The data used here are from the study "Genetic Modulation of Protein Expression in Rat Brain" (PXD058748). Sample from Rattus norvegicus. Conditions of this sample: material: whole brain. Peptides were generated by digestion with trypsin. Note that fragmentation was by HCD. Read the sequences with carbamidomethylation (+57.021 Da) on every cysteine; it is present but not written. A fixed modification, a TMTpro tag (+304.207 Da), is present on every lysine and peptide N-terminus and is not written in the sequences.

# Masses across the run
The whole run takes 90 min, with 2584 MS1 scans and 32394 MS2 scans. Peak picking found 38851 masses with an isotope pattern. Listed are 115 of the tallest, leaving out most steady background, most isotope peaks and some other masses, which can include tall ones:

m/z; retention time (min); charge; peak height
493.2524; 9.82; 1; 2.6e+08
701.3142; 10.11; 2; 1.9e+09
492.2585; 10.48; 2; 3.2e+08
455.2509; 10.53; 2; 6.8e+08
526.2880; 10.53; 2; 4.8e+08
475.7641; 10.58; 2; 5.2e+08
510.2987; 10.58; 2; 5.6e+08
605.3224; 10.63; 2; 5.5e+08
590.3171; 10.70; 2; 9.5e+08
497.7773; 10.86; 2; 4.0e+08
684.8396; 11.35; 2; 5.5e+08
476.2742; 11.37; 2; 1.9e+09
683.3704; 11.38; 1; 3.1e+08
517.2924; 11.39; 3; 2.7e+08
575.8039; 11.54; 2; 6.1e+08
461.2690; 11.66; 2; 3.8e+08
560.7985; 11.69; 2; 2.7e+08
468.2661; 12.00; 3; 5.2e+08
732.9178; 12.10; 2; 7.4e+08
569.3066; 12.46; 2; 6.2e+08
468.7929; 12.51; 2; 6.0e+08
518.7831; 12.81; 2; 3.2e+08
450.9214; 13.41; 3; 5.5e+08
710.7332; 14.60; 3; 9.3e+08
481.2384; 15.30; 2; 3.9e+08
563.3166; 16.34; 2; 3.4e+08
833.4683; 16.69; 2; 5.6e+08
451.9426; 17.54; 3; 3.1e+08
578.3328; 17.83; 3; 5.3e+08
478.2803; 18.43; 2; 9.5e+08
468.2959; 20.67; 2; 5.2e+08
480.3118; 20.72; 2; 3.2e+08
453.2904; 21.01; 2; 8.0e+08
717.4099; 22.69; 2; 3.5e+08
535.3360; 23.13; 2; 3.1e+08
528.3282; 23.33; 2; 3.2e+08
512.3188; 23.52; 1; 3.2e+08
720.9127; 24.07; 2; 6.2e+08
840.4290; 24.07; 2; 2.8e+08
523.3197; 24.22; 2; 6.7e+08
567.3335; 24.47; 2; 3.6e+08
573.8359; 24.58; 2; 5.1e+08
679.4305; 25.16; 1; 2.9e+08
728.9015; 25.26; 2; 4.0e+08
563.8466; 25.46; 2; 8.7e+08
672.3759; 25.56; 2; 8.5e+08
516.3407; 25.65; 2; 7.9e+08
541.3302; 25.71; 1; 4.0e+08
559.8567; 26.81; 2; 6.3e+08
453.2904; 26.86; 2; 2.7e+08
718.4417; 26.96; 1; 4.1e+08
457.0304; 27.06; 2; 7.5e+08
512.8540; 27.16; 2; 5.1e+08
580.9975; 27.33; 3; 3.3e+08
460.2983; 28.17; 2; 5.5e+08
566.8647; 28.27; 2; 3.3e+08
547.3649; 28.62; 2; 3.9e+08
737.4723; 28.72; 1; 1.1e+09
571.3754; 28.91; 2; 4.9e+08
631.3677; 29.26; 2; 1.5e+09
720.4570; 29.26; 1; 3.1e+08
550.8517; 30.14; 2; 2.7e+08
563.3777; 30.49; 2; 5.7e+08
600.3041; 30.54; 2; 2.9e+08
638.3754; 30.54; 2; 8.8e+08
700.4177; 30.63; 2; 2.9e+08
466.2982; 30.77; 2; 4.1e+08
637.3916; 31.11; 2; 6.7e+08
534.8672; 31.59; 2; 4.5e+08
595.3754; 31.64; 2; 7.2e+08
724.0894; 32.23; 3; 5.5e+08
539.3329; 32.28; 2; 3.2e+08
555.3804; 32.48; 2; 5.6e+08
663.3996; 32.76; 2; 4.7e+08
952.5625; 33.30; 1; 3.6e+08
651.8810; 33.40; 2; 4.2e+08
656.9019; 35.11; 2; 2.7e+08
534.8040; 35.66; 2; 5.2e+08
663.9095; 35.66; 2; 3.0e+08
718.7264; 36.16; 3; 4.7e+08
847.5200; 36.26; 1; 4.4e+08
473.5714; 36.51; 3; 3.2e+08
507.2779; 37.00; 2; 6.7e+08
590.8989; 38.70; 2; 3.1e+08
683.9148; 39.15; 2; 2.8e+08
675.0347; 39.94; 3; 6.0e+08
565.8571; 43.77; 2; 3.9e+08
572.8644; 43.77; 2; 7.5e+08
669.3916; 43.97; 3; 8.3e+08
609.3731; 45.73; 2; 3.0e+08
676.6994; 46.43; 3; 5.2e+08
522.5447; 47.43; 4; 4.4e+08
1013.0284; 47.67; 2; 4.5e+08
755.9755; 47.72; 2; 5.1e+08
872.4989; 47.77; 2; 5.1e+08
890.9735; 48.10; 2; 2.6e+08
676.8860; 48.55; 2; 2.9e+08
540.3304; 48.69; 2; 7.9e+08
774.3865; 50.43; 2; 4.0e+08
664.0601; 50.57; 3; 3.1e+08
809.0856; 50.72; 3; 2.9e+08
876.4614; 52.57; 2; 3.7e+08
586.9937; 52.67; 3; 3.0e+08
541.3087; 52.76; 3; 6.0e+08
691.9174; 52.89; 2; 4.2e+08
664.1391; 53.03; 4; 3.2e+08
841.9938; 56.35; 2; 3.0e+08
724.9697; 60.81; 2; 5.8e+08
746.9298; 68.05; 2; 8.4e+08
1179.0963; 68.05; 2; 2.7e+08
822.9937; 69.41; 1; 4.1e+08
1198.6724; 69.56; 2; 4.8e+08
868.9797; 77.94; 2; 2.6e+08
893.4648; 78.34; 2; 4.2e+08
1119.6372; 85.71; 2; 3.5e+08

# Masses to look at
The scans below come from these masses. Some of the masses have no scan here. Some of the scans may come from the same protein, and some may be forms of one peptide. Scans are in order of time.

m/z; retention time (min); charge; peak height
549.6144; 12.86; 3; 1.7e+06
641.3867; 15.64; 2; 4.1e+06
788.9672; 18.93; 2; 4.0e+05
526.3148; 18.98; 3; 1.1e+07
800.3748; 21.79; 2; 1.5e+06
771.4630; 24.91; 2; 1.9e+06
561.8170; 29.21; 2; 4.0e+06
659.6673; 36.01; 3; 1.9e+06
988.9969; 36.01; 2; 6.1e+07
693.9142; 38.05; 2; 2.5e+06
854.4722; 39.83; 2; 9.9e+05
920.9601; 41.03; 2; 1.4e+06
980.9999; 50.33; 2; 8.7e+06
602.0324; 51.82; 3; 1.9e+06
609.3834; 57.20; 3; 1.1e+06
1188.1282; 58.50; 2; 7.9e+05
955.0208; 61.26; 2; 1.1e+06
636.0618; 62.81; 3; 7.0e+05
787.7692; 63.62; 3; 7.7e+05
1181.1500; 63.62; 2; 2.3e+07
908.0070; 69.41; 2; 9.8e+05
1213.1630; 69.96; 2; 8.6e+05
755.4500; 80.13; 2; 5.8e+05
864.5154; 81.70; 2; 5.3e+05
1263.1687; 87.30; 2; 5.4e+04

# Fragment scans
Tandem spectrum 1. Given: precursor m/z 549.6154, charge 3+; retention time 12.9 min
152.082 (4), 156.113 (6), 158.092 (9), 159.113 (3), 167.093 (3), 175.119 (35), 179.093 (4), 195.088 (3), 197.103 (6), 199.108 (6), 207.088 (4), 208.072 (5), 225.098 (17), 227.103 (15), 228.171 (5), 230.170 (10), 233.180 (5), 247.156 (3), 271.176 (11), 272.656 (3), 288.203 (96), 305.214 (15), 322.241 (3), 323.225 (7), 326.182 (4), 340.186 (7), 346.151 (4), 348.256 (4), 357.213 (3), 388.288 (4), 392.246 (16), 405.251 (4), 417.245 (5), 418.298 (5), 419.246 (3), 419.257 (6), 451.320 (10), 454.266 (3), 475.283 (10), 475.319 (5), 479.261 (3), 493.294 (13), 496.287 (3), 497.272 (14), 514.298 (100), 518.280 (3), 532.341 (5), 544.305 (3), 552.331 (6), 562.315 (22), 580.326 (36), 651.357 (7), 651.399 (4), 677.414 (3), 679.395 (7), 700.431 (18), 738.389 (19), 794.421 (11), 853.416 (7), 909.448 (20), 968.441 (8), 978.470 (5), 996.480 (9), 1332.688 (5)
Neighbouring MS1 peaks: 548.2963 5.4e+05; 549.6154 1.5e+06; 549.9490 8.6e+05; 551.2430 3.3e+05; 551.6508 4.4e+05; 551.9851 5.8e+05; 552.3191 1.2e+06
Assignment: STSVDDSHPELR (0.99)
Source protein: G protein-coupled receptor 101 (Gpr101, D4ABK4)
Peak assignments: {"y4": 514.30, "y2": 288.20, "b3": 580.33, "y1": 175.12, "b3-18": 562.32, "b6": 909.45, "y6": 738.39, "int(SH)": 225.10, "b1": 392.25, "int(PE)": 227.10, "whole tag": 305.21, "y4-17": 497.27, "b2": 493.29, "b5": 794.42, "y2-17": 271.18, "b2-18": 475.28, "y1-17": 158.09, "b7": 996.48, "y8": 968.44, "y5": 651.36, "y7": 853.42, "b4": 679.40, "int(PEL)": 340.19, "a3": 552.33, "int(SH-28)": 197.10, "int(PE-28)": 199.11, "b7-18": 978.47, "y3": 417.25, "y5(2+)": 326.18, "a4": 651.40, "int(SH-18)": 207.09, "y4-18": 496.29}

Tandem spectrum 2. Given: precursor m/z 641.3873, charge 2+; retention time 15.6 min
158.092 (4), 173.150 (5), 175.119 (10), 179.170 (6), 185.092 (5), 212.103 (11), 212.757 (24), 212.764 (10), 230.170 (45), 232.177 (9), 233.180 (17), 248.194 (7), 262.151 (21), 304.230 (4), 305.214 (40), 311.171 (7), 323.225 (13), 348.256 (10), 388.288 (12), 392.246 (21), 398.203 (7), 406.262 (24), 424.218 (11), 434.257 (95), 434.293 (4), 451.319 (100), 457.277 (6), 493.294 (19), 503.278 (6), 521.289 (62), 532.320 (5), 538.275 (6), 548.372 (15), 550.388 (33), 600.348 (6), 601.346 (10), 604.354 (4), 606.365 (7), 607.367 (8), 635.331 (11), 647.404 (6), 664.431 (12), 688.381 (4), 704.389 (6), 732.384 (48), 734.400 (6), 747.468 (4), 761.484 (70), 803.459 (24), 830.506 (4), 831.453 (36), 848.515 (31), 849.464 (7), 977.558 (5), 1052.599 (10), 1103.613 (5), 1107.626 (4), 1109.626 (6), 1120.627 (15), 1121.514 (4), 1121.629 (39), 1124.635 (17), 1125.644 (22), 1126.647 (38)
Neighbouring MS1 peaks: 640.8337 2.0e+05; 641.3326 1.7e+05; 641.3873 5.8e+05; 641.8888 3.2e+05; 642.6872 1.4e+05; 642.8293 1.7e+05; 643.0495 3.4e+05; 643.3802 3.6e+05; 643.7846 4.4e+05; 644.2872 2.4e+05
Assignment: ESGGPVK (0.90)
Source protein: Charged multivesicular body protein 2A (Ube2m, A0A8I5ZYZ8)
Peak assignments: {"y1": 451.32, "b1": 434.26, "y5": 761.48, "b2": 521.29, "b5": 732.38, "whole tag": 305.21, "b6": 831.45, "y2": 550.39, "y6": 848.52, "a6": 803.46, "a1": 406.26, "a2": 493.29, "int(GGP)": 212.10, "b4": 635.33, "int(GGPV)": 311.17, "b2-18": 503.28, "a5": 704.39, "y6-18": 830.51, "y1-17": 434.29}

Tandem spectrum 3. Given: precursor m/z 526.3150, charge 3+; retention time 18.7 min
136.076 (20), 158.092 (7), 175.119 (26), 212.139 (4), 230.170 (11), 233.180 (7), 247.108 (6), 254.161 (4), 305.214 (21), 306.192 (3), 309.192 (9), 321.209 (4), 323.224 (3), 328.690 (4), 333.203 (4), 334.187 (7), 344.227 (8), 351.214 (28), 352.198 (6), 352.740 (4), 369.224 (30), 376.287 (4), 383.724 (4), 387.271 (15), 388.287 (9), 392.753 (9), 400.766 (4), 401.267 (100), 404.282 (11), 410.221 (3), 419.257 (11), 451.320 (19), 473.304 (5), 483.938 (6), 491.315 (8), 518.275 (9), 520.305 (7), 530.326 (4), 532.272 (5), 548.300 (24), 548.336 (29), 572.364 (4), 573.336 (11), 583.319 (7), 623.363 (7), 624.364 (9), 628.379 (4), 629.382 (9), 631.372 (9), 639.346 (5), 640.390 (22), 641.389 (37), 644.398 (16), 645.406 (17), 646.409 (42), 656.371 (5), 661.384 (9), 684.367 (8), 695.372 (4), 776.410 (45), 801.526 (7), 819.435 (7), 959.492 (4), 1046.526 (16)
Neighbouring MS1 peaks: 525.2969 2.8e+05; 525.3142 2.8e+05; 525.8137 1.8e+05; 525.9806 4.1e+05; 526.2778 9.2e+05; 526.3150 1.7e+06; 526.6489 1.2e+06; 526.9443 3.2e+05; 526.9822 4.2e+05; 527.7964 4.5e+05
Assignment: NEIDPPRK (0.98)
Source protein: BR serine/threonine kinase 2 (Brsk2, A0A8I6ABA6)
Peak assignments: {"y4(2+)": 401.27, "b4": 776.41, "int(PPR)": 351.21, "b2": 548.30, "whole tag": 305.21, "y1": 451.32, "b1": 419.26, "y4-17(2+)": 392.75, "b3": 661.38, "y3-17(2+)": 344.23, "y4": 801.53, "y3(2+)": 352.74, "y5(3+)": 306.19}

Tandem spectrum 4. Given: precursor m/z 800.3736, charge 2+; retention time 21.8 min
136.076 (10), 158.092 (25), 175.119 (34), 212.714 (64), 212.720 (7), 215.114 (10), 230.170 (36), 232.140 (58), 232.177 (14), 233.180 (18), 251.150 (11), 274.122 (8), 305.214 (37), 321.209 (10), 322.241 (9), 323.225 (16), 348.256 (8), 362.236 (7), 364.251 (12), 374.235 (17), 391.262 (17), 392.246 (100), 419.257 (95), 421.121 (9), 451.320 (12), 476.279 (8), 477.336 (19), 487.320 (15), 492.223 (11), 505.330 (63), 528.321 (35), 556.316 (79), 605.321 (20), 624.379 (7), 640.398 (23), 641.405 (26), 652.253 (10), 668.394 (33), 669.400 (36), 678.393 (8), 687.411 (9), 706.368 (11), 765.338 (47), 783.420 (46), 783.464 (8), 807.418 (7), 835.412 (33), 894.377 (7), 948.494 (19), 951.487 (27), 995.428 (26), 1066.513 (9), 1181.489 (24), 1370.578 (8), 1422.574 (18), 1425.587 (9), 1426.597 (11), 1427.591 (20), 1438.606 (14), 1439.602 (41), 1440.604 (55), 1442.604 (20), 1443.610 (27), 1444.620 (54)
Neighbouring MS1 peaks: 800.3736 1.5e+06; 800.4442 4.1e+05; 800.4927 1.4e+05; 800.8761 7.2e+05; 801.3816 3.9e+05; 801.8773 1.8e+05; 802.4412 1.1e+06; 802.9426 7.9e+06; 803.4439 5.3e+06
Assignment: NGETELCMEGR (0.99)
Source protein: Activator of 90 kDa heat shock protein ATPase homolog 1 (Ahsa1, M0R811)
Peak assignments: {"b1": 419.26, "y2": 232.14, "y6": 765.34, "whole tag": 305.21, "y1": 175.12, "b5": 835.41, "y8": 995.43, "y1-17": 158.09, "y10": 1181.49, "b3": 605.32, "b6": 948.49, "a1": 391.26, "b4": 706.37, "y4": 492.22, "y2-17": 215.11, "y5": 652.25, "int(CME)": 421.12, "b2": 476.28, "a5": 807.42, "y7": 894.38}

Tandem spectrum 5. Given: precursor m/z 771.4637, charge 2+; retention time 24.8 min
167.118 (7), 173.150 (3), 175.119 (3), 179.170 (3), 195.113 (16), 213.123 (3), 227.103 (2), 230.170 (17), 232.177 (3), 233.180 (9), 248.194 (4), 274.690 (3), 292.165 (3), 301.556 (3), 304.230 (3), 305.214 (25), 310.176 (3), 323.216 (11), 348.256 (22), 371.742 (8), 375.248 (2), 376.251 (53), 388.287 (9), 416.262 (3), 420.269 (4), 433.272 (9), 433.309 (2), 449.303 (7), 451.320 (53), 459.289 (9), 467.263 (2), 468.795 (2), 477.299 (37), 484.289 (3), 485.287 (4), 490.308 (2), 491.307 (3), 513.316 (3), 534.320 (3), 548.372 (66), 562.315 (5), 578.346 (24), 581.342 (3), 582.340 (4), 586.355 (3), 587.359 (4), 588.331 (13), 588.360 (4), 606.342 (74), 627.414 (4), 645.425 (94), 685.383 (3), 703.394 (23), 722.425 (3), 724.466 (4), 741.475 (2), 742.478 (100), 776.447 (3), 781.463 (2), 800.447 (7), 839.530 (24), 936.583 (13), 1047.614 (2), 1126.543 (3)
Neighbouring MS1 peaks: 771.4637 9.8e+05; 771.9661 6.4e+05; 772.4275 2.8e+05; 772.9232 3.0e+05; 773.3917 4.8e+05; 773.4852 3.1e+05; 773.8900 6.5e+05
Assignment: ATEPPPPPK (0.99)
Source protein: Cyclin-K (Ccnk, A1L1L5)
Peak assignments: {"y4": 742.48, "y3": 645.43, "b3": 606.34, "y2": 548.37, "y1": 451.32, "b1": 376.25, "b2": 477.30, "whole tag": 305.21, "y5": 839.53, "a3": 578.35, "b4": 703.39, "a1": 348.26, "int(PP)": 195.11, "y6": 936.58, "b3-18": 588.33, "b2-18": 459.29, "y4(2+)": 371.74, "a2": 449.30, "b5": 800.45, "int(PP-28)": 167.12, "y5(2+)": 420.27, "y3-18": 627.41, "y4-18": 724.47, "b4-18": 685.38, "int(PPP)": 292.17, "y6(2+)": 468.80, "int(EP)": 227.10, "y1-18": 433.31, "y7-18": 1047.61}

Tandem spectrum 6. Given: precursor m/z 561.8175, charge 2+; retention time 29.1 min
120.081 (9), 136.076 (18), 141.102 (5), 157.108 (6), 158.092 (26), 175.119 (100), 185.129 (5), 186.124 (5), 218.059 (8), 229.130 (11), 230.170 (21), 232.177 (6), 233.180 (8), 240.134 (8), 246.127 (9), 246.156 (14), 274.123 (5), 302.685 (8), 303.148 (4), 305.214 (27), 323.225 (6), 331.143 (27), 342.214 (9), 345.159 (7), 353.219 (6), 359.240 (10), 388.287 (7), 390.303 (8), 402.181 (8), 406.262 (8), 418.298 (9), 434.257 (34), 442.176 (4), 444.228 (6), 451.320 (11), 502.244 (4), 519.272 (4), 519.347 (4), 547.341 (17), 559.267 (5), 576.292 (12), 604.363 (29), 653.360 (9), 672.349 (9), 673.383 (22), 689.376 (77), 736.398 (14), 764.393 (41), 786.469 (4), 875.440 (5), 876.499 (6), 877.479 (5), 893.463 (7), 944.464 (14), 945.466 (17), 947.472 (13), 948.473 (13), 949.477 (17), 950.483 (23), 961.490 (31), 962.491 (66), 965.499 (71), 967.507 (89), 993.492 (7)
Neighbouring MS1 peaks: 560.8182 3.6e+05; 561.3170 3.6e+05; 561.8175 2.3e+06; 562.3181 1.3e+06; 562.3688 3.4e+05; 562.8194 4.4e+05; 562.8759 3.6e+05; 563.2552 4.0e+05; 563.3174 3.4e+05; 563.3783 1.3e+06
Assignment: ELGCLAR (0.99)
Source protein: Sorting and assembly machinery component 50 homolog (Samm50, Q6AXV4)
Peak assignments: {"y1": 175.12, "y6": 689.38, "b4": 764.39, "b1": 434.26, "b3": 604.36, "int(LGC)": 331.14, "whole tag": 305.21, "y1-17": 158.09, "b2": 547.34, "a4": 736.40, "y2": 246.16, "y5": 576.29, "y2-17": 229.13, "y3": 359.24, "y6-17": 672.35, "y3-17": 342.21, "int(GCLA)": 402.18, "a1": 406.26, "int(CLA)": 345.16, "y1-18": 157.11, "int(LGCL)": 444.23, "y5-17": 559.27, "b5": 877.48, "y4-17": 502.24, "a2": 519.35, "y4": 519.27}

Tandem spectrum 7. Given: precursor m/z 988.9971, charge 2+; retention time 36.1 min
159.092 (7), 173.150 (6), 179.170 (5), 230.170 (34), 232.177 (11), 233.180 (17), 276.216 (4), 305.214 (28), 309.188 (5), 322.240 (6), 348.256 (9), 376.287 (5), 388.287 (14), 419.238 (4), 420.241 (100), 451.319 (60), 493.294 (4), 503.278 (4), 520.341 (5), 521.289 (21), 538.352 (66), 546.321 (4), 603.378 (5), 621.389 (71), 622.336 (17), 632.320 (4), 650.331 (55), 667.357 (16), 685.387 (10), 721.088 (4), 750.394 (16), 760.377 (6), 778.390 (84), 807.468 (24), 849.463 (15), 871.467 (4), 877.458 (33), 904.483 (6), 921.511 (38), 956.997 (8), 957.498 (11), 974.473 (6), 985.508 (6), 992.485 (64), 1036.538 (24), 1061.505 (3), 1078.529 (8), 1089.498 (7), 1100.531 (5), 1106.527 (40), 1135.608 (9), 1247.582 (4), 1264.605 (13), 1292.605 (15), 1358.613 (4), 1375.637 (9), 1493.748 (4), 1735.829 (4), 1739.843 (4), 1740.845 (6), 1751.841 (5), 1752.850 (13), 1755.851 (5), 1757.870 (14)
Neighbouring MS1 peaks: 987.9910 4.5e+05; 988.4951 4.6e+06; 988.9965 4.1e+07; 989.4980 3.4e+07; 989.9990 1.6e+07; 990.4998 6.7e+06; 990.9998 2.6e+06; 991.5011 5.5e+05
Assignment: DTEQVDNWM(+15.99)SK (0.99)
Source protein: Spectrin alpha chain, non-erythrocytic 1 (Sptan1, P16086)
Peak assignments: {"b1": 420.24, "b4": 778.39, "y3-64": 621.39, "y2": 538.35, "b6": 992.49, "y1": 451.32, "b3": 650.33, "b7": 1106.53, "y5-64": 921.51, "b5": 877.46, "whole tag": 305.21, "y6-64": 1036.54, "y4-64": 807.47, "b2": 521.29, "a3": 622.34, "a4": 750.39, "b8": 1292.61, "a5": 849.46, "a8": 1264.61, "p-64(2+) M+1": 957.50, "y3": 685.39, "y7-64": 1135.61, "b9-64": 1375.64, "a7": 1078.53, "p-64(2+)": 957.00, "Imm-W": 159.09, "b7-17": 1089.50, "b6-18": 974.47, "y5": 985.51, "b4-18": 760.38, "y2-18": 520.34, "y6": 1100.53, "y4": 871.47, "y10-64": 1493.75, "a2": 493.29, "b3-18": 632.32, "b2-18": 503.28}

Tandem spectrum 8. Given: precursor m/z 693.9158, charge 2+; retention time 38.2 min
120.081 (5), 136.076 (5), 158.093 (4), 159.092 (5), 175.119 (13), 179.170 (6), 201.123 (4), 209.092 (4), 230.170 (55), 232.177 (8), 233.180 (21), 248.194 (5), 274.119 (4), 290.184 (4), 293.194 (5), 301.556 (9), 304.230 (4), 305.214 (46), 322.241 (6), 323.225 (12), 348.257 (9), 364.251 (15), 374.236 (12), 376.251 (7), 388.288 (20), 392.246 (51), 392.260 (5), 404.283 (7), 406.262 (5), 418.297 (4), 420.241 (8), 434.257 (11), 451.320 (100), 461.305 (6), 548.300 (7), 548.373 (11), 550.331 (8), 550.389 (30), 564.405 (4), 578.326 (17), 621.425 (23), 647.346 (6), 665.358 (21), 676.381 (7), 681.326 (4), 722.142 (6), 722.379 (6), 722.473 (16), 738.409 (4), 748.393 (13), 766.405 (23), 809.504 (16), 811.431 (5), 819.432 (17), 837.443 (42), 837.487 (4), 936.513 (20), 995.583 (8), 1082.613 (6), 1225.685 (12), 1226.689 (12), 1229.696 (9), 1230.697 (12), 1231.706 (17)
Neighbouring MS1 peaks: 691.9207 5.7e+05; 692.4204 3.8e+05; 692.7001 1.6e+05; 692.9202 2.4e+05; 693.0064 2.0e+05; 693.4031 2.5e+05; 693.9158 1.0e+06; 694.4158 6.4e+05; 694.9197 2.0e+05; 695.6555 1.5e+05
Assignment: SWSTAVK (0.99)
Source protein: Alpha-mannosidase 2C1 (Man2c1, P21139)
Peak assignments: {"y1": 451.32, "b1": 392.25, "whole tag": 305.21, "b5": 837.44, "y2": 550.39, "b4": 766.41, "y3": 621.43, "b3": 665.36, "b6": 936.51, "b2": 578.33, "b5-18": 819.43, "y4": 722.47, "y5": 809.50, "a1": 364.25, "b4-18": 748.39, "y6": 995.58, "a2": 550.33, "b3-18": 647.35, "Imm-W": 159.09, "a4": 738.41, "int(WS)": 274.12}

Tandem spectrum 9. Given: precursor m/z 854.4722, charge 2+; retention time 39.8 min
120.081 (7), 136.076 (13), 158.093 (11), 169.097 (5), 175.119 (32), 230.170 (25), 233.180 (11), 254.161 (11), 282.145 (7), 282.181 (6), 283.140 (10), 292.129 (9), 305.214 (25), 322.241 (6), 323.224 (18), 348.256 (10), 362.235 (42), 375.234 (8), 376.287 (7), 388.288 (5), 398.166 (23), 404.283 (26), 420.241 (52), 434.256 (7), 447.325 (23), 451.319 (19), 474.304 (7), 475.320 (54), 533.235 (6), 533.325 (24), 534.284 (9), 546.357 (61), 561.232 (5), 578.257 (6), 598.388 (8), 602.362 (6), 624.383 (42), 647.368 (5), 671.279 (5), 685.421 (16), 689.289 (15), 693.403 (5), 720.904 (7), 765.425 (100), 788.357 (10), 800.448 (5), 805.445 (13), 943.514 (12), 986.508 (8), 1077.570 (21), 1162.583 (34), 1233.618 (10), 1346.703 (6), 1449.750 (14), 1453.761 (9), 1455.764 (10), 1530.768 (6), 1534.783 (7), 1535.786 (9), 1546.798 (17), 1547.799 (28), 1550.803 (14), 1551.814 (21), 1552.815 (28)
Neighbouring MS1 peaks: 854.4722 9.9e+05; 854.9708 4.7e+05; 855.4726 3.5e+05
Assignment: GLAPGQDYQVTVR (0.99)
Source protein: Tenascin XB (Tnxb, A0A8I6AJ44)
Peak assignments: {"y6": 765.43, "b3": 546.36, "b2": 475.32, "b1": 362.24, "y10": 1162.58, "y1": 175.12, "whole tag": 305.21, "int(PGQD)": 398.17, "a2": 447.33, "int(PGQDYQ)": 689.29, "Imm-Y": 136.08, "b7": 943.51, "y1-17": 158.09, "y11": 1233.62, "int(PGQ)": 283.14, "y3": 375.23, "y4": 474.30, "y12": 1346.70, "y5": 602.36, "int(LAP)": 282.18, "int(PGQDY)": 561.23}

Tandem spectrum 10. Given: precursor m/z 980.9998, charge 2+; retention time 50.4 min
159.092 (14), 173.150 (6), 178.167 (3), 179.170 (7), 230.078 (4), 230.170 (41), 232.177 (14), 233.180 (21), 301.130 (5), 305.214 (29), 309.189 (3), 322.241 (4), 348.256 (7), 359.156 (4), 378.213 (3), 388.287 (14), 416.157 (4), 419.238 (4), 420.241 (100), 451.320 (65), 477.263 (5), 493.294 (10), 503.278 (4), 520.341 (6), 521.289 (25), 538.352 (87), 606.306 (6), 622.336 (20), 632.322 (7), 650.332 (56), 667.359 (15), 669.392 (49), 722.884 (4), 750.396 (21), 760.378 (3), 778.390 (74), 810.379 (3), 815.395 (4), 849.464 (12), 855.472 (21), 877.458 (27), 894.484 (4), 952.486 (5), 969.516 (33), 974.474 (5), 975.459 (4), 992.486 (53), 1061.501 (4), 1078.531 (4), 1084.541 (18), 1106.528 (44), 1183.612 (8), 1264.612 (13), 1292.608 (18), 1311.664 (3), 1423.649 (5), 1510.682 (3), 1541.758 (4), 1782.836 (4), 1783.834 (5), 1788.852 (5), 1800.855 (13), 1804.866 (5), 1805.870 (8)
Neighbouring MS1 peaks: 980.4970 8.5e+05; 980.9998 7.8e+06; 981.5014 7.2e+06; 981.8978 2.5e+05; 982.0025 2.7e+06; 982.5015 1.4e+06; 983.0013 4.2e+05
Against scan 7, the neutral mass is about 15.99 Da lighter. The peaks in common include that scan's b3, b4, b5, b6, b7, b8, y1 and y2. Shifted by that mass: that scan's y3 to 669.39, y4 to 855.47, y5 to 969.52, y6 to 1084.54.
Assignment: DTEQVDNWMSK (0.99)
Source protein: Spectrin alpha chain, non-erythrocytic 1 (Sptan1, P16086)
Peak assignments: {"b1": 420.24, "y2": 538.35, "b4": 778.39, "y1": 451.32, "b3": 650.33, "b6": 992.49, "y3": 669.39, "b7": 1106.53, "y5": 969.52, "whole tag": 305.21, "b5": 877.46, "b2": 521.29, "a4": 750.40, "y4": 855.47, "a3": 622.34, "b8": 1292.61, "y6": 1084.54, "Imm-W": 159.09, "a8": 1264.61, "a5": 849.46, "a2": 493.29, "y7": 1183.61, "b3-18": 632.32, "y2-18": 520.34, "b9": 1423.65, "b6-18": 974.47, "y5-17": 952.49, "int(NW)": 301.13, "b6-17": 975.46, "y10": 1541.76, "int(DNW)": 416.16, "a7": 1078.53, "b2-18": 503.28, "int(TEQ)": 359.16, "int(DN)": 230.08, "b10": 1510.68, "y8": 1311.66, "b4-18": 760.38}

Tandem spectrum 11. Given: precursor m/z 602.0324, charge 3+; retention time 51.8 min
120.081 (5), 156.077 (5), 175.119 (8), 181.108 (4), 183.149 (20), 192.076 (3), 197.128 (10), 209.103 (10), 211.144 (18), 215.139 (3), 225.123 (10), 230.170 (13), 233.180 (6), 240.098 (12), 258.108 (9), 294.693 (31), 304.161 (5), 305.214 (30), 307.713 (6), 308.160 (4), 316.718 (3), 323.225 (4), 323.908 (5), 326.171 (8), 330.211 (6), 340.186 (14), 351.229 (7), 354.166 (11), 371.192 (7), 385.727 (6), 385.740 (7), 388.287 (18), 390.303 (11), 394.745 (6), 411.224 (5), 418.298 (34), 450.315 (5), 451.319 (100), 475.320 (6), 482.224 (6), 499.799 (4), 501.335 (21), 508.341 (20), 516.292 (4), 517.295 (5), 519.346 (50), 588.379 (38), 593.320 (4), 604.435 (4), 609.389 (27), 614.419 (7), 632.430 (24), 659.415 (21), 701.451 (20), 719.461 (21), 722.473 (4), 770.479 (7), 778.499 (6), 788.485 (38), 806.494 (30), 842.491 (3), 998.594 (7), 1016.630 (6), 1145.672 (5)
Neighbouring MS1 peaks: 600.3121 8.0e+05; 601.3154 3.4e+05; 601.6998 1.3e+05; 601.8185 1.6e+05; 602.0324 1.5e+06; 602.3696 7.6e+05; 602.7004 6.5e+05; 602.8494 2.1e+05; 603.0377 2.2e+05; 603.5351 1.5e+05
Assignment: LTISSPLEAHK (0.99)
Source protein: Splicing factor 3B subunit 3 (Sf3b3, E9PT66)
Peak assignments: {"y1": 451.32, "b2": 519.35, "b5-18": 788.49, "y2": 588.38, "b1": 418.30, "y2(2+)": 294.69, "whole tag": 305.21, "b5": 806.49, "b3": 632.43, "b4": 719.46, "b2-18": 501.34, "y3": 659.42, "int(PL-28)": 183.15, "b4-18": 701.45, "int(PL)": 211.14, "int(PLE)": 340.19, "a1": 390.30, "int(AH)": 209.10, "int(TI-18)": 197.13, "b3-18": 614.42, "y6": 998.59, "y3(2+)": 330.21, "b7": 1016.63, "y4-18(2+)": 385.73, "a5": 778.50, "int(PLEA)": 411.22, "b8": 1145.67, "y6(2+)": 499.80, "int(AH-28)": 181.11, "a3": 604.44, "int(TI)": 215.14}

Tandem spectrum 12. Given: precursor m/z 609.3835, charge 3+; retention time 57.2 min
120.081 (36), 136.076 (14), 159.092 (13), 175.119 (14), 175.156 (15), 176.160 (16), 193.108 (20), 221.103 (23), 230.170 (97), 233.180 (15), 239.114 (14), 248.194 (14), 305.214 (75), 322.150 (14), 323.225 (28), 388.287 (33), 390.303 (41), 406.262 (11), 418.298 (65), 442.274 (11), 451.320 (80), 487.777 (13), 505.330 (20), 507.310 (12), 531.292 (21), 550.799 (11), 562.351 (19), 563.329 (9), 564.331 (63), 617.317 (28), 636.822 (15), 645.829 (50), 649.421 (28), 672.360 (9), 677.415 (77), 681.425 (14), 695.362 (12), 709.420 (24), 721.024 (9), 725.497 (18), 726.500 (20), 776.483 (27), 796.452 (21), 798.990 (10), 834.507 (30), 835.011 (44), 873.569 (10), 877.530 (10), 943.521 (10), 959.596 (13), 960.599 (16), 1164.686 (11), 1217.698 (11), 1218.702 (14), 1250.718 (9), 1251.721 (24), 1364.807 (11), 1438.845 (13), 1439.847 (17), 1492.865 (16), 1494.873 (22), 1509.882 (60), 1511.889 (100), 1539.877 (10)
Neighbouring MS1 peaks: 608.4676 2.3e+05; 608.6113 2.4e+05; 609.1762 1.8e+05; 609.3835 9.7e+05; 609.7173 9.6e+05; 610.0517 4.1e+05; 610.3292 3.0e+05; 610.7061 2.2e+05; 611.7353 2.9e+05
Assignment: LSGFSFKK (0.99)
Source protein: Myristoylated alanine-rich C-kinase substrate (Marcks, F1LMW7)
Peak assignments: {"y1": 451.32, "whole tag": 305.21, "b1": 418.30, "a1": 390.30, "Imm-F": 120.08, "b4": 709.42, "b5": 796.45, "b2": 505.33, "b3": 562.35, "a4": 681.43, "b6": 943.52}

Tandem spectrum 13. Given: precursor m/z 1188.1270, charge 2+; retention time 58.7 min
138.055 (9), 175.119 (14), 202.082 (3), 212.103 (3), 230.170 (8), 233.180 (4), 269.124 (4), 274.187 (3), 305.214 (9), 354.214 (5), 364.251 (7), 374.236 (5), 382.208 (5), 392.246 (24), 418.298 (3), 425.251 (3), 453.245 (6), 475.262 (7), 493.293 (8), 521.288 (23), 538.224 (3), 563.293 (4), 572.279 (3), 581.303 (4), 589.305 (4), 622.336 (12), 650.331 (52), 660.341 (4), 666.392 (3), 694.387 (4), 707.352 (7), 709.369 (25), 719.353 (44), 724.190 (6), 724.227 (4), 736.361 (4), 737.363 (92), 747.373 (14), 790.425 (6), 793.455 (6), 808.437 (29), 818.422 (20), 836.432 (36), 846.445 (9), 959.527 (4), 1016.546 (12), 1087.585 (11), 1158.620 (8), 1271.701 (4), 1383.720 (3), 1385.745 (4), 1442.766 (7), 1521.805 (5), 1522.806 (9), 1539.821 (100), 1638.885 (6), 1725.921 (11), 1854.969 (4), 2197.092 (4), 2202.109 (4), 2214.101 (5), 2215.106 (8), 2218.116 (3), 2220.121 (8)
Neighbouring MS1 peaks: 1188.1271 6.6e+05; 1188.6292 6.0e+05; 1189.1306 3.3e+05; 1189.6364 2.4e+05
Assignment: SEESVPGGGLAAGLVSANSNVR (0.99)
Source protein: Ral GTPase activating protein catalytic subunit alpha 1 (Ralgapa1, A0A8I6GE30)
Peak assignments: {"y17": 1539.82, "b4": 737.36, "b3": 650.33, "b4-18": 719.35, "b5": 836.43, "a5": 808.44, "a4": 709.37, "b1": 392.25, "b2": 521.29, "b5-18": 818.42, "y1": 175.12, "y7": 747.37, "a3": 622.34, "y10": 1016.55, "y19": 1725.92, "y11": 1087.59, "y17-17": 1522.81, "whole tag": 305.21, "y8": 846.45, "a2": 493.29, "y12": 1158.62, "y16": 1442.77, "a1": 364.25, "y4": 475.26, "int(PGGGLA)": 453.25, "y18": 1638.89, "y17-18": 1521.81, "int(PGGGL)": 382.21, "y5": 589.31, "y6": 660.34, "int(PGGG)": 269.12, "y13": 1271.70, "y20": 1854.97, "y15": 1385.75, "y9": 959.53, "y2": 274.19, "y5-17": 572.28, "int(PGG)": 212.10, "int(NS)": 202.08}

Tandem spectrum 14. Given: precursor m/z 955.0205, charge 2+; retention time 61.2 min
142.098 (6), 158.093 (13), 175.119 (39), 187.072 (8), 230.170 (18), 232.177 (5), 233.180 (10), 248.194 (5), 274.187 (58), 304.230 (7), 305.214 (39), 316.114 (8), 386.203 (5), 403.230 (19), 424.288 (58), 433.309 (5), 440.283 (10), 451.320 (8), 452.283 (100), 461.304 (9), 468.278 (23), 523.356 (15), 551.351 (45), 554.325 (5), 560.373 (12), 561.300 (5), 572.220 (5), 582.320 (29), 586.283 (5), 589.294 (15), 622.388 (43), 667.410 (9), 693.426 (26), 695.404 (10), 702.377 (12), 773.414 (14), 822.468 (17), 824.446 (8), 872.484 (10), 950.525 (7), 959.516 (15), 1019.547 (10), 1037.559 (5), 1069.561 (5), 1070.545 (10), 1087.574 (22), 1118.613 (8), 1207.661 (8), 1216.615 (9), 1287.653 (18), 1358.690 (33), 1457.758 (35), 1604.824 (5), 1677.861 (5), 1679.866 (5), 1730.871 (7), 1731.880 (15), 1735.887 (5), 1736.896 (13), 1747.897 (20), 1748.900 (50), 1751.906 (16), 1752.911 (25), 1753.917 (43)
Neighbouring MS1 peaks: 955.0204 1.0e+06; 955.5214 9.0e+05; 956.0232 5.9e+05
Assignment: FVAAEQSVALGEEVR (0.99)
Source protein: Heat shock protein family A (Hsp70) member 12B (Hspa12b, A0A8I5Y935)
Peak assignments: {"b1": 452.28, "a1": 424.29, "y2": 274.19, "b2": 551.35, "b3": 622.39, "whole tag": 305.21, "y1": 175.12, "y14": 1457.76, "y13": 1358.69, "b4": 693.43, "y10": 1087.57, "y3": 403.23, "y12": 1287.65, "b5": 822.47, "y9": 959.52, "a2": 523.36, "y5": 589.29, "y7": 773.41, "y1-17": 158.09, "y6": 702.38, "y10-17": 1070.55, "b7-18": 1019.55, "y8": 872.48, "y11": 1216.62, "b9": 1207.66, "int(GE)": 187.07, "b8-18": 1118.61, "int(GEE)": 316.11, "b6": 950.53, "y10-18": 1069.56, "y3-17": 386.20, "b7": 1037.56}

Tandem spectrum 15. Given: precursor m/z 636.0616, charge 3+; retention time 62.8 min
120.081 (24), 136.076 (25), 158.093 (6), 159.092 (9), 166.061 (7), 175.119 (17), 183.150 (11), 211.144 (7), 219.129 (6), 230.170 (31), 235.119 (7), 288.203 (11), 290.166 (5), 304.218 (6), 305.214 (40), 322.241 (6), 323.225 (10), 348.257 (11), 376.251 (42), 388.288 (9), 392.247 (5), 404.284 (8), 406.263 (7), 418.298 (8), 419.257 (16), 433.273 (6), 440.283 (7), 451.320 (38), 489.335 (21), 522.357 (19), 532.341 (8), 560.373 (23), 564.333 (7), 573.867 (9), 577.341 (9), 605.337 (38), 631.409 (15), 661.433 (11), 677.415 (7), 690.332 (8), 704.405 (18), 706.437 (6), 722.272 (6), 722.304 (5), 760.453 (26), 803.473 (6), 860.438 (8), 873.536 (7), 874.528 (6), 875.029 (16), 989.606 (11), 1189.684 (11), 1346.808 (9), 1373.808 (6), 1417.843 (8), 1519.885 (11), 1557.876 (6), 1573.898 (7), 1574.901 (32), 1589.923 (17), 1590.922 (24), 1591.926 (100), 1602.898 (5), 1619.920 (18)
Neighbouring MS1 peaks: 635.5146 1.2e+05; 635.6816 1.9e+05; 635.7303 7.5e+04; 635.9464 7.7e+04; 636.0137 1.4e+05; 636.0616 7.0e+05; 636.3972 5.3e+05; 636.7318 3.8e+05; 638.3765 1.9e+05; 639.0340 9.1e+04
Assignment: ALAAELNQLRAK (0.99)
Source protein: Glial fibrillary acidic protein (Gfap, P47819)
Peak assignments: {"b1": 376.25, "whole tag": 305.21, "y1": 451.32, "b5": 760.45, "b3": 560.37, "b2": 489.34, "y2": 522.36, "b4": 631.41, "a1": 348.26, "y3-17": 661.43, "y7(2+)": 573.87, "y9": 1346.81, "y10": 1417.84, "b6": 873.54}

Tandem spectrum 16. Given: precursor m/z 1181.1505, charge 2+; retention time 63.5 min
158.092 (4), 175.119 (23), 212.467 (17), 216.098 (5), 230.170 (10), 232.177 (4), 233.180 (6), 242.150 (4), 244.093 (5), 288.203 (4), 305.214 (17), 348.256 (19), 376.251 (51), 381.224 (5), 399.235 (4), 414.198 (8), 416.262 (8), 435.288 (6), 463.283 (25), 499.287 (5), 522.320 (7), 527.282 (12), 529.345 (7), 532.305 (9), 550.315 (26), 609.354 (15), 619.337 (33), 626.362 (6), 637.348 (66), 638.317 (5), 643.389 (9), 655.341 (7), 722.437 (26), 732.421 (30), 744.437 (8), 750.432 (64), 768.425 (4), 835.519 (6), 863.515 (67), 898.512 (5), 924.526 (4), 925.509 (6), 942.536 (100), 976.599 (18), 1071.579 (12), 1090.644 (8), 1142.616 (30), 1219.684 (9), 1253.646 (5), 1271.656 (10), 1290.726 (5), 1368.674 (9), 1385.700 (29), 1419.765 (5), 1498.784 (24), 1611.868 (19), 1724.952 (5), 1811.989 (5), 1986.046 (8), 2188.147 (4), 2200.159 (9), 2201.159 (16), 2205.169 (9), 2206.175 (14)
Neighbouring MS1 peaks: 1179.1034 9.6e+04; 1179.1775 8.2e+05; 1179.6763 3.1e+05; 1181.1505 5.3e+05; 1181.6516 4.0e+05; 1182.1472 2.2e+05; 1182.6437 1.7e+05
Assignment: ASSSILINEAEPTTNIQIR (0.99)
Source protein: NSFL1 cofactor p47 (Nsfl1c, O35987)
Peak assignments: {"y8": 942.54, "b6": 863.52, "b4": 637.35, "b5": 750.43, "b1": 376.25, "b4-18": 619.34, "b5-18": 732.42, "y10": 1142.62, "y12": 1385.70, "b3": 550.32, "a5": 722.44, "b2": 463.28, "y13": 1498.78, "y1": 175.12, "y14": 1611.87, "a1": 348.26, "b7": 976.60, "whole tag": 305.21, "a4": 609.35, "y9": 1071.58, "y9-18(2+)": 527.28, "y11": 1271.66, "b9": 1219.68, "b3-18": 532.31, "y5": 643.39, "y12-17": 1368.67, "b8": 1090.64, "y3": 416.26, "y18": 1986.05, "y6": 744.44, "int(PTTN)": 414.20, "y4": 529.35, "a3": 522.32, "int(PTTNIQ)": 655.34, "a2": 435.29, "y8-17": 925.51, "a6": 835.52, "y5-17": 626.36, "y16": 1811.99, "y15": 1724.95, "int(NE)": 244.09, "b11": 1419.77, "b10": 1290.73, "y11-18": 1253.65, "int(TN)": 216.10, "y1-17": 158.09, "y8-18": 924.53, "y2": 288.20, "y3-17": 399.24, "int(IQ)": 242.15}

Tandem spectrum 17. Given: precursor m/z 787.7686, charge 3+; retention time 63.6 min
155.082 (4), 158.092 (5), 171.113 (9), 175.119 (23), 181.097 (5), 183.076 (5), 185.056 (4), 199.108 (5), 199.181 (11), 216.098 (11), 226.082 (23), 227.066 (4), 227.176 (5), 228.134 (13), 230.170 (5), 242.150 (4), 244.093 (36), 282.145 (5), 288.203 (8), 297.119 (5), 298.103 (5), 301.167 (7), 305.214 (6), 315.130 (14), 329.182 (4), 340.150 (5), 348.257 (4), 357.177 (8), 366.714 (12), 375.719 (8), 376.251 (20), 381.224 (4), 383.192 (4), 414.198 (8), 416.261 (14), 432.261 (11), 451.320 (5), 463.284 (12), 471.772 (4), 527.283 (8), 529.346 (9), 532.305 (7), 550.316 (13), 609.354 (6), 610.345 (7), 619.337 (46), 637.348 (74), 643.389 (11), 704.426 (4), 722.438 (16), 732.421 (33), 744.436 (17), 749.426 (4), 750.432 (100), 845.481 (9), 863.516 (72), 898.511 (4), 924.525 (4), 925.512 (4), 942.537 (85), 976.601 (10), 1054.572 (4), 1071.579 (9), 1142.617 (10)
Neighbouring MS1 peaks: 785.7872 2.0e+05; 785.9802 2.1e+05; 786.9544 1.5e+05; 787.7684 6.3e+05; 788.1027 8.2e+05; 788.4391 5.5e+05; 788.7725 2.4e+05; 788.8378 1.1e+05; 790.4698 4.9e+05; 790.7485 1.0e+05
The same neutral mass as scan 16, at another charge and at about the same time. Shared peaks include that scan's y2, y3, y4, y5, y6, y8, y9 and y10.
Assignment: ASSSILINEAEPTTNIQIR (0.99)
Source protein: NSFL1 cofactor p47 (Nsfl1c, O35987)
Peak assignments: {"b5": 750.43, "y8": 942.54, "b4": 637.35, "b6": 863.52, "b4-18": 619.34, "int(NE)": 244.09, "b5-18": 732.42, "int(NE-18)": 226.08, "y1": 175.12, "b1": 376.25, "y6": 744.44, "a5": 722.44, "int(NEA)": 315.13, "y3": 416.26, "int(IN)": 228.13, "b3": 550.32, "b2": 463.28, "int(TN)": 216.10, "int(IL-28)": 199.18, "y5": 643.39, "y10": 1142.62, "b7": 976.60, "y9": 1071.58, "y7": 845.48, "int(PT-28)": 171.11, "y4": 529.35, "y2": 288.20, "int(INE)": 357.18, "int(PTTN)": 414.20, "y9-18(2+)": 527.28, "b3-18": 532.31, "a4": 609.35, "whole tag": 305.21, "int(NEA-18)": 297.12, "int(PT)": 199.11, "int(IL)": 227.18, "y1-17": 158.09, "int(PT-18)": 181.10, "y8(2+)": 471.77, "a1": 348.26, "y8-18": 924.53, "int(IQ)": 242.15, "y8-17": 925.51, "int(TNI)": 329.18}

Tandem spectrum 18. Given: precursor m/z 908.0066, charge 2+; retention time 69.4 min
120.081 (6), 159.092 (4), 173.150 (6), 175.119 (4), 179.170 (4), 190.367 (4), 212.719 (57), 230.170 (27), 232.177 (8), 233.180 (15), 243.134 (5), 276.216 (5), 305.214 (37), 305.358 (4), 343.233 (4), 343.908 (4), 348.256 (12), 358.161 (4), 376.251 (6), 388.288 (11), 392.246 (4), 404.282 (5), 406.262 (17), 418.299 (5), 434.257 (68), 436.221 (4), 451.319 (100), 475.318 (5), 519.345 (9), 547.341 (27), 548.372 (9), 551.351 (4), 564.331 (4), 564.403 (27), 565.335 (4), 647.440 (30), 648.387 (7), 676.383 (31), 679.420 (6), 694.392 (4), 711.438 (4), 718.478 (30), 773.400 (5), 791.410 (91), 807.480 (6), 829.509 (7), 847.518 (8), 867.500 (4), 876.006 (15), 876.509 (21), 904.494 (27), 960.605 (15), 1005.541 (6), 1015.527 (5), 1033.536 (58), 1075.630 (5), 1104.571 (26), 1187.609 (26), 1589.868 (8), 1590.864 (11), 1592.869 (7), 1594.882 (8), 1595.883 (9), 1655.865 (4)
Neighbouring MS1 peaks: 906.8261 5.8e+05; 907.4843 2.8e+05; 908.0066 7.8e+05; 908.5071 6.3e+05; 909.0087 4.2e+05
Assignment: ELEDLEAM(+15.99)IK (0.99)
Source protein: Pre-mRNA processing factor 40 homolog A (Prpf40a, A0A8I5ZVY5)
Peak assignments: {"y1": 451.32, "b4": 791.41, "b1": 434.26, "b6": 1033.54, "whole tag": 305.21, "b3": 676.38, "y4-64": 718.48, "y3-64": 647.44, "b5": 904.49, "b2": 547.34, "y2": 564.40, "b8-64": 1187.61, "b7": 1104.57, "p-64(2+) M+1": 876.51, "a1": 406.26, "y6-64": 960.61, "p-64(2+)": 876.01, "a2": 519.35, "y5-64": 847.52, "a3": 648.39, "a6": 1005.54, "y7-64": 1075.63, "b6-18": 1015.53, "b4-18": 773.40, "int(LE)": 243.13, "int(LED)": 358.16, "y3": 711.44}

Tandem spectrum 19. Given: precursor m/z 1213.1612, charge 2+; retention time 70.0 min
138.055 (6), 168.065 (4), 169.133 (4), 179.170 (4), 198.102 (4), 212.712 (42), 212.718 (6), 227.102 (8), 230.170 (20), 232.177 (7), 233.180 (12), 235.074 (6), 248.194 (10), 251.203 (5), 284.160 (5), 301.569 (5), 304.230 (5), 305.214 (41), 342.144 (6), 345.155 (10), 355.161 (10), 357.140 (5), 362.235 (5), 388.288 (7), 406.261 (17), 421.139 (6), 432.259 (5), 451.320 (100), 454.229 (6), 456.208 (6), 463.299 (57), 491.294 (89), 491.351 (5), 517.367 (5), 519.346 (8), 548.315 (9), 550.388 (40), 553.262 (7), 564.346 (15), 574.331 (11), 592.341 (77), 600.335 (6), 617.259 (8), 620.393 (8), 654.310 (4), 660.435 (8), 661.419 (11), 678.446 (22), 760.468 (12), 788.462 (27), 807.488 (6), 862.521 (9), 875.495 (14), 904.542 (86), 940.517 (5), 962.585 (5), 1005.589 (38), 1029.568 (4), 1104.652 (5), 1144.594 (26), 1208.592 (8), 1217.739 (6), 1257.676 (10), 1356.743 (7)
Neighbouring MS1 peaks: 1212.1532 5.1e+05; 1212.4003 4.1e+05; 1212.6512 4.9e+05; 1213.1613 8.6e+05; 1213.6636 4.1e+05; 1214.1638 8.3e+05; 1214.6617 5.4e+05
Assignment: WTPVSM(+15.99)ADLVTPEQVK (0.90)
Source protein: Cyclin-G-associated kinase (Gak, P97874)
Peak assignments: {"y1": 451.32, "b1": 491.29, "y5": 904.54, "b2": 592.34, "a1": 463.30, "whole tag": 305.21, "y2": 550.39, "y6": 1005.59, "b4": 788.46, "b8-64": 1144.59, "y3": 678.45, "a2": 564.35, "b5": 875.50, "a4": 760.47, "y3-17": 661.42, "b2-18": 574.33, "b9-64": 1257.68, "int(PEQ)": 355.16, "b8": 1208.59, "int(PVSM(+15.99)AD)": 617.26, "int(PE)": 227.10, "y3-18": 660.44, "b10-64": 1356.74, "int(PEQV)": 454.23, "int(SM(+15.99)AD)": 421.14, "int(SM(+15.99))": 235.07, "int(TPEQ)": 456.21, "y4": 807.49, "y8": 1217.74, "int(PVS)": 284.16, "y7": 1104.65, "b7-64": 1029.57}

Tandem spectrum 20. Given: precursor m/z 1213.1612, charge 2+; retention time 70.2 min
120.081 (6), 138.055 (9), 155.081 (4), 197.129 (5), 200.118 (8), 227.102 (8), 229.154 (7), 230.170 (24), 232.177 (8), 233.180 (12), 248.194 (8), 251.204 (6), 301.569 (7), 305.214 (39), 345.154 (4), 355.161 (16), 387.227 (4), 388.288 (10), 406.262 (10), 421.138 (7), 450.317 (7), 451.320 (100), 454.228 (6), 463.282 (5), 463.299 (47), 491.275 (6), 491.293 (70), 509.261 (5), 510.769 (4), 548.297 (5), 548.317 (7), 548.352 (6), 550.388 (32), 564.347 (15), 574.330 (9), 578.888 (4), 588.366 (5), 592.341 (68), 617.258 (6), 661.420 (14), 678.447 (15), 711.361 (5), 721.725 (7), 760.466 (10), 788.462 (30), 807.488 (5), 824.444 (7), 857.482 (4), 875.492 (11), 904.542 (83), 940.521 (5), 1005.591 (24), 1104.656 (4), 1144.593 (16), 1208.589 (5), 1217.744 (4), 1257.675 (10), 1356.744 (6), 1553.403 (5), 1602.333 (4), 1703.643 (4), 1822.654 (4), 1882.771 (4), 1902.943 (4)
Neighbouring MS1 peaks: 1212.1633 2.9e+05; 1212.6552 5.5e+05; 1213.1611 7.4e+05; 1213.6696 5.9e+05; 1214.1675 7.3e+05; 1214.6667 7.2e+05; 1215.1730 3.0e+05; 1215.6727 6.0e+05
Same precursor as scan 19 and at about the same time. The peaks in common include scan 19's y1, y2, y3, y4, y5, y6, y7 and y8.
Assignment: WTPVSM(+15.99)ADLVTPEQVK (0.90)
Source protein: Cyclin-G-associated kinase (Gak, P97874)
Peak assignments: {"y1": 451.32, "y5": 904.54, "b1": 491.29, "b2": 592.34, "a1": 463.30, "whole tag": 305.21, "y2": 550.39, "b4": 788.46, "y6": 1005.59, "int(PEQ)": 355.16, "b8-64": 1144.59, "y3": 678.45, "a2": 564.35, "y3-17": 661.42, "b5": 875.49, "a4": 760.47, "b9-64": 1257.68, "b2-18": 574.33, "int(PE)": 227.10, "int(SM(+15.99)AD)": 421.14, "b10-64": 1356.74, "int(PVSM(+15.99)AD)": 617.26, "int(PEQV)": 454.23, "b8": 1208.59, "y4": 807.49, "int(PV)": 197.13, "y7": 1104.66, "b5-18": 857.48, "y8": 1217.74}

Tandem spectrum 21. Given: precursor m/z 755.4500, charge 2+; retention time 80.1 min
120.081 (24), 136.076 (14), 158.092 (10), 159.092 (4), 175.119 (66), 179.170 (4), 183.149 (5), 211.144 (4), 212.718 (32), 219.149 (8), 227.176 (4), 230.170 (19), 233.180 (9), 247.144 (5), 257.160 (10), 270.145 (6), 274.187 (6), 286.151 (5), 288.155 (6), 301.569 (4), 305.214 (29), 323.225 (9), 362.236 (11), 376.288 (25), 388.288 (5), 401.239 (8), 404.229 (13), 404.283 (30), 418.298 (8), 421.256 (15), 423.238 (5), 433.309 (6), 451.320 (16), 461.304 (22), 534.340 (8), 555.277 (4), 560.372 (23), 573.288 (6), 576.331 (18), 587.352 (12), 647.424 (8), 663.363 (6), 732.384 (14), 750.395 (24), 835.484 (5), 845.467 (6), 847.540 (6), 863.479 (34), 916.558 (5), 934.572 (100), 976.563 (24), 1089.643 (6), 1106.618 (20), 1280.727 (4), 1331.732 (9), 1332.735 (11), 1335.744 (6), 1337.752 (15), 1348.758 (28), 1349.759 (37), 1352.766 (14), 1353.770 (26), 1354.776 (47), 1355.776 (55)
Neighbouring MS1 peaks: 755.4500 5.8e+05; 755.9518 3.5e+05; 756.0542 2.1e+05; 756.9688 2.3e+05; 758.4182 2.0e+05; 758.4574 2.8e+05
Assignment: VGDSSLLIFVR (0.99)
Source protein: Growth arrest-specific 2 like 1 (Predicted), isoform CRA_b (Gas2l1, A6IKK5)
Peak assignments: {"y8": 934.57, "y1": 175.12, "b6": 863.48, "b1": 404.28, "whole tag": 305.21, "a1": 376.29, "b5": 750.40, "b7": 976.56, "Imm-F": 120.08, "b2": 461.30, "y10": 1106.62, "b3": 576.33, "y3": 421.26, "b5-18": 732.38, "y3-17": 404.23, "y2-17": 257.16, "y1-17": 158.09, "y4": 534.34, "int(FV-28)": 219.15, "int(SSLL)": 401.24, "y5": 647.42, "b6-18": 845.47, "y7": 847.54, "int(SSL-18)": 270.15, "b4": 663.36, "a2": 433.31, "y2": 274.19, "b8": 1089.64, "int(SSL)": 288.16, "int(FV)": 247.14, "a6": 835.48, "y8-18": 916.56, "int(LL)": 227.18}

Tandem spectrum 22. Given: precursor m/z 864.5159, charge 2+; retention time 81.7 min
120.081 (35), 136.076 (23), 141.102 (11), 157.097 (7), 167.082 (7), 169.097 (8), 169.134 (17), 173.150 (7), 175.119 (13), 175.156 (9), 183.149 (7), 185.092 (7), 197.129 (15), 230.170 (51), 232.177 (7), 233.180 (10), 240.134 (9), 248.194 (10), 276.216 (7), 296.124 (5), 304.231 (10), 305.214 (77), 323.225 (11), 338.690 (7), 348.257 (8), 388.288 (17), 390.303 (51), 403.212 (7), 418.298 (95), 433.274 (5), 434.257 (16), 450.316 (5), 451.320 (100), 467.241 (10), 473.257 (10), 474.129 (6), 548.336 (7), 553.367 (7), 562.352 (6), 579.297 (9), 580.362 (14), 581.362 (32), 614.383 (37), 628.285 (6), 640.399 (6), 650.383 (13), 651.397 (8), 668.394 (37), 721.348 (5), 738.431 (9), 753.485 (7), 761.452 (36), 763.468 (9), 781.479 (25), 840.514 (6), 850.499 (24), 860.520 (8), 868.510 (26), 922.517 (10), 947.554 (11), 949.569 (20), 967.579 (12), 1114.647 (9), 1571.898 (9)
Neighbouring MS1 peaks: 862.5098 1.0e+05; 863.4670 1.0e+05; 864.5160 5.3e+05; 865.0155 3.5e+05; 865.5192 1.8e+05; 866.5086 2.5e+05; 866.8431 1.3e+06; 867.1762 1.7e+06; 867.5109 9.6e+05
Assignment: LYSLSVFYK (0.99)
Source protein: Synaptobrevin homolog YKT6 (Ykt6, Q5EGY4)
Peak assignments: {"y1": 451.32, "b1": 418.30, "whole tag": 305.21, "a1": 390.30, "y2": 614.38, "b3": 668.39, "y3": 761.45, "Imm-F": 120.08, "b2": 581.36, "b5": 868.51, "b4": 781.48, "b5-18": 850.50, "Imm-Y": 136.08, "b6-18": 949.57, "b3-18": 650.38, "b6": 967.58, "y5": 947.55, "b4-18": 763.47, "b7": 1114.65, "y4": 860.52, "a2": 553.37, "a4": 753.49, "a5": 840.51, "a3": 640.40}

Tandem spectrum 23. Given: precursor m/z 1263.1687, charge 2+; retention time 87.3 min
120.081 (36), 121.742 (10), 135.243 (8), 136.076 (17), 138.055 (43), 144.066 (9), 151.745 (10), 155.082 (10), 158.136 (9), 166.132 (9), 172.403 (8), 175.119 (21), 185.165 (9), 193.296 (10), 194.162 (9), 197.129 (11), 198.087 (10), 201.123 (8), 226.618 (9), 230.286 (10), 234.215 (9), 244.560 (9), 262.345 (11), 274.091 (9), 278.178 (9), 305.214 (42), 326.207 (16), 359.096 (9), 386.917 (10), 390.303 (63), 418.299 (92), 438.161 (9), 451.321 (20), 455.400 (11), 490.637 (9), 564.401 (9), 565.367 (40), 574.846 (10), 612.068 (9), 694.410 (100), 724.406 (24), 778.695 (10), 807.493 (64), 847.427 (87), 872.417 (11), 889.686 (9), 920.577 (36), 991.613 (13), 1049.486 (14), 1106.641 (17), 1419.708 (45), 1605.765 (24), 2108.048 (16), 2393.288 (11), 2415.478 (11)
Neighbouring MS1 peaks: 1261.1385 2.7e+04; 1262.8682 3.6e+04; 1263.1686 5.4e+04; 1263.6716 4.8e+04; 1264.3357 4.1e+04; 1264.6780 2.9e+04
Assignment: IFELLADASVISDSTNGALER (0.99)
Source protein: FRY microtubule binding protein (Fry, A0A096MKB4)
Peak assignments: {"b3": 694.41, "b1": 418.30, "y8": 847.43, "b4": 807.49, "a1": 390.30, "y14": 1419.71, "whole tag": 305.21, "b2": 565.37, "b5": 920.58, "Imm-F": 120.08, "y16": 1605.77, "y1": 175.12, "b7": 1106.64, "y20": 2108.05, "y10": 1049.49, "b6": 991.61, "int(IS)": 201.12}

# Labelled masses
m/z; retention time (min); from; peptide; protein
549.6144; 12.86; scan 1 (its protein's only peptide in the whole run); STSVDDSHPELR; Gpr101 (rests on one peptide)
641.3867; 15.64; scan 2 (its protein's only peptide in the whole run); ESGGPVK; Ube2m (rests on one peptide)
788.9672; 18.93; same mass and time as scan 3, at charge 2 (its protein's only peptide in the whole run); NEIDPPRK; Brsk2 (rests on one peptide)
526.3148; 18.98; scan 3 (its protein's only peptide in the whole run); NEIDPPRK; Brsk2 (rests on one peptide)
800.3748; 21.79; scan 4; NGETELCMEGR; Ahsa1
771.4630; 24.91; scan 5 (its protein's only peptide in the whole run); ATEPPPPPK; Ccnk (rests on one peptide)
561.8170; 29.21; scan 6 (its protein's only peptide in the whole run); ELGCLAR; Samm50 (rests on one peptide)
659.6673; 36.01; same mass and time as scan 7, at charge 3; DTEQVDNWM(+15.99)SK; Sptan1
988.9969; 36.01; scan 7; DTEQVDNWM(+15.99)SK; Sptan1
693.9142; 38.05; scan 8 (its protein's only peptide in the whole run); SWSTAVK; Man2c1 (rests on one peptide)
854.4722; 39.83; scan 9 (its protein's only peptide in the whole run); GLAPGQDYQVTVR; Tnxb (rests on one peptide)
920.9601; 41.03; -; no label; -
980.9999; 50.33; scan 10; DTEQVDNWMSK; Sptan1
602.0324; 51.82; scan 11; LTISSPLEAHK; Sf3b3
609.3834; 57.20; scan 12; LSGFSFKK; Marcks
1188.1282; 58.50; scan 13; SEESVPGGGLAAGLVSANSNVR; Ralgapa1
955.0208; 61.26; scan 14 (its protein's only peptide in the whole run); FVAAEQSVALGEEVR; Hspa12b (rests on one peptide)
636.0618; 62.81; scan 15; ALAAELNQLRAK; Gfap
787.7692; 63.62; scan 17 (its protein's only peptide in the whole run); ASSSILINEAEPTTNIQIR; Nsfl1c (rests on one peptide)
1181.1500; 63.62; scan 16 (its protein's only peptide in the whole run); ASSSILINEAEPTTNIQIR; Nsfl1c (rests on one peptide)
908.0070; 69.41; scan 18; ELEDLEAM(+15.99)IK; Prpf40a
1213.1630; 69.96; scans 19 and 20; WTPVSM(+15.99)ADLVTPEQVK; Gak
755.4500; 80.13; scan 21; VGDSSLLIFVR; Gas2l1
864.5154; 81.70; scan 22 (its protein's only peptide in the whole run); LYSLSVFYK; Ykt6 (rests on one peptide)
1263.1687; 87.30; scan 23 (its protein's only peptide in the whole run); IFELLADASVISDSTNGALER; Fry (rests on one peptide)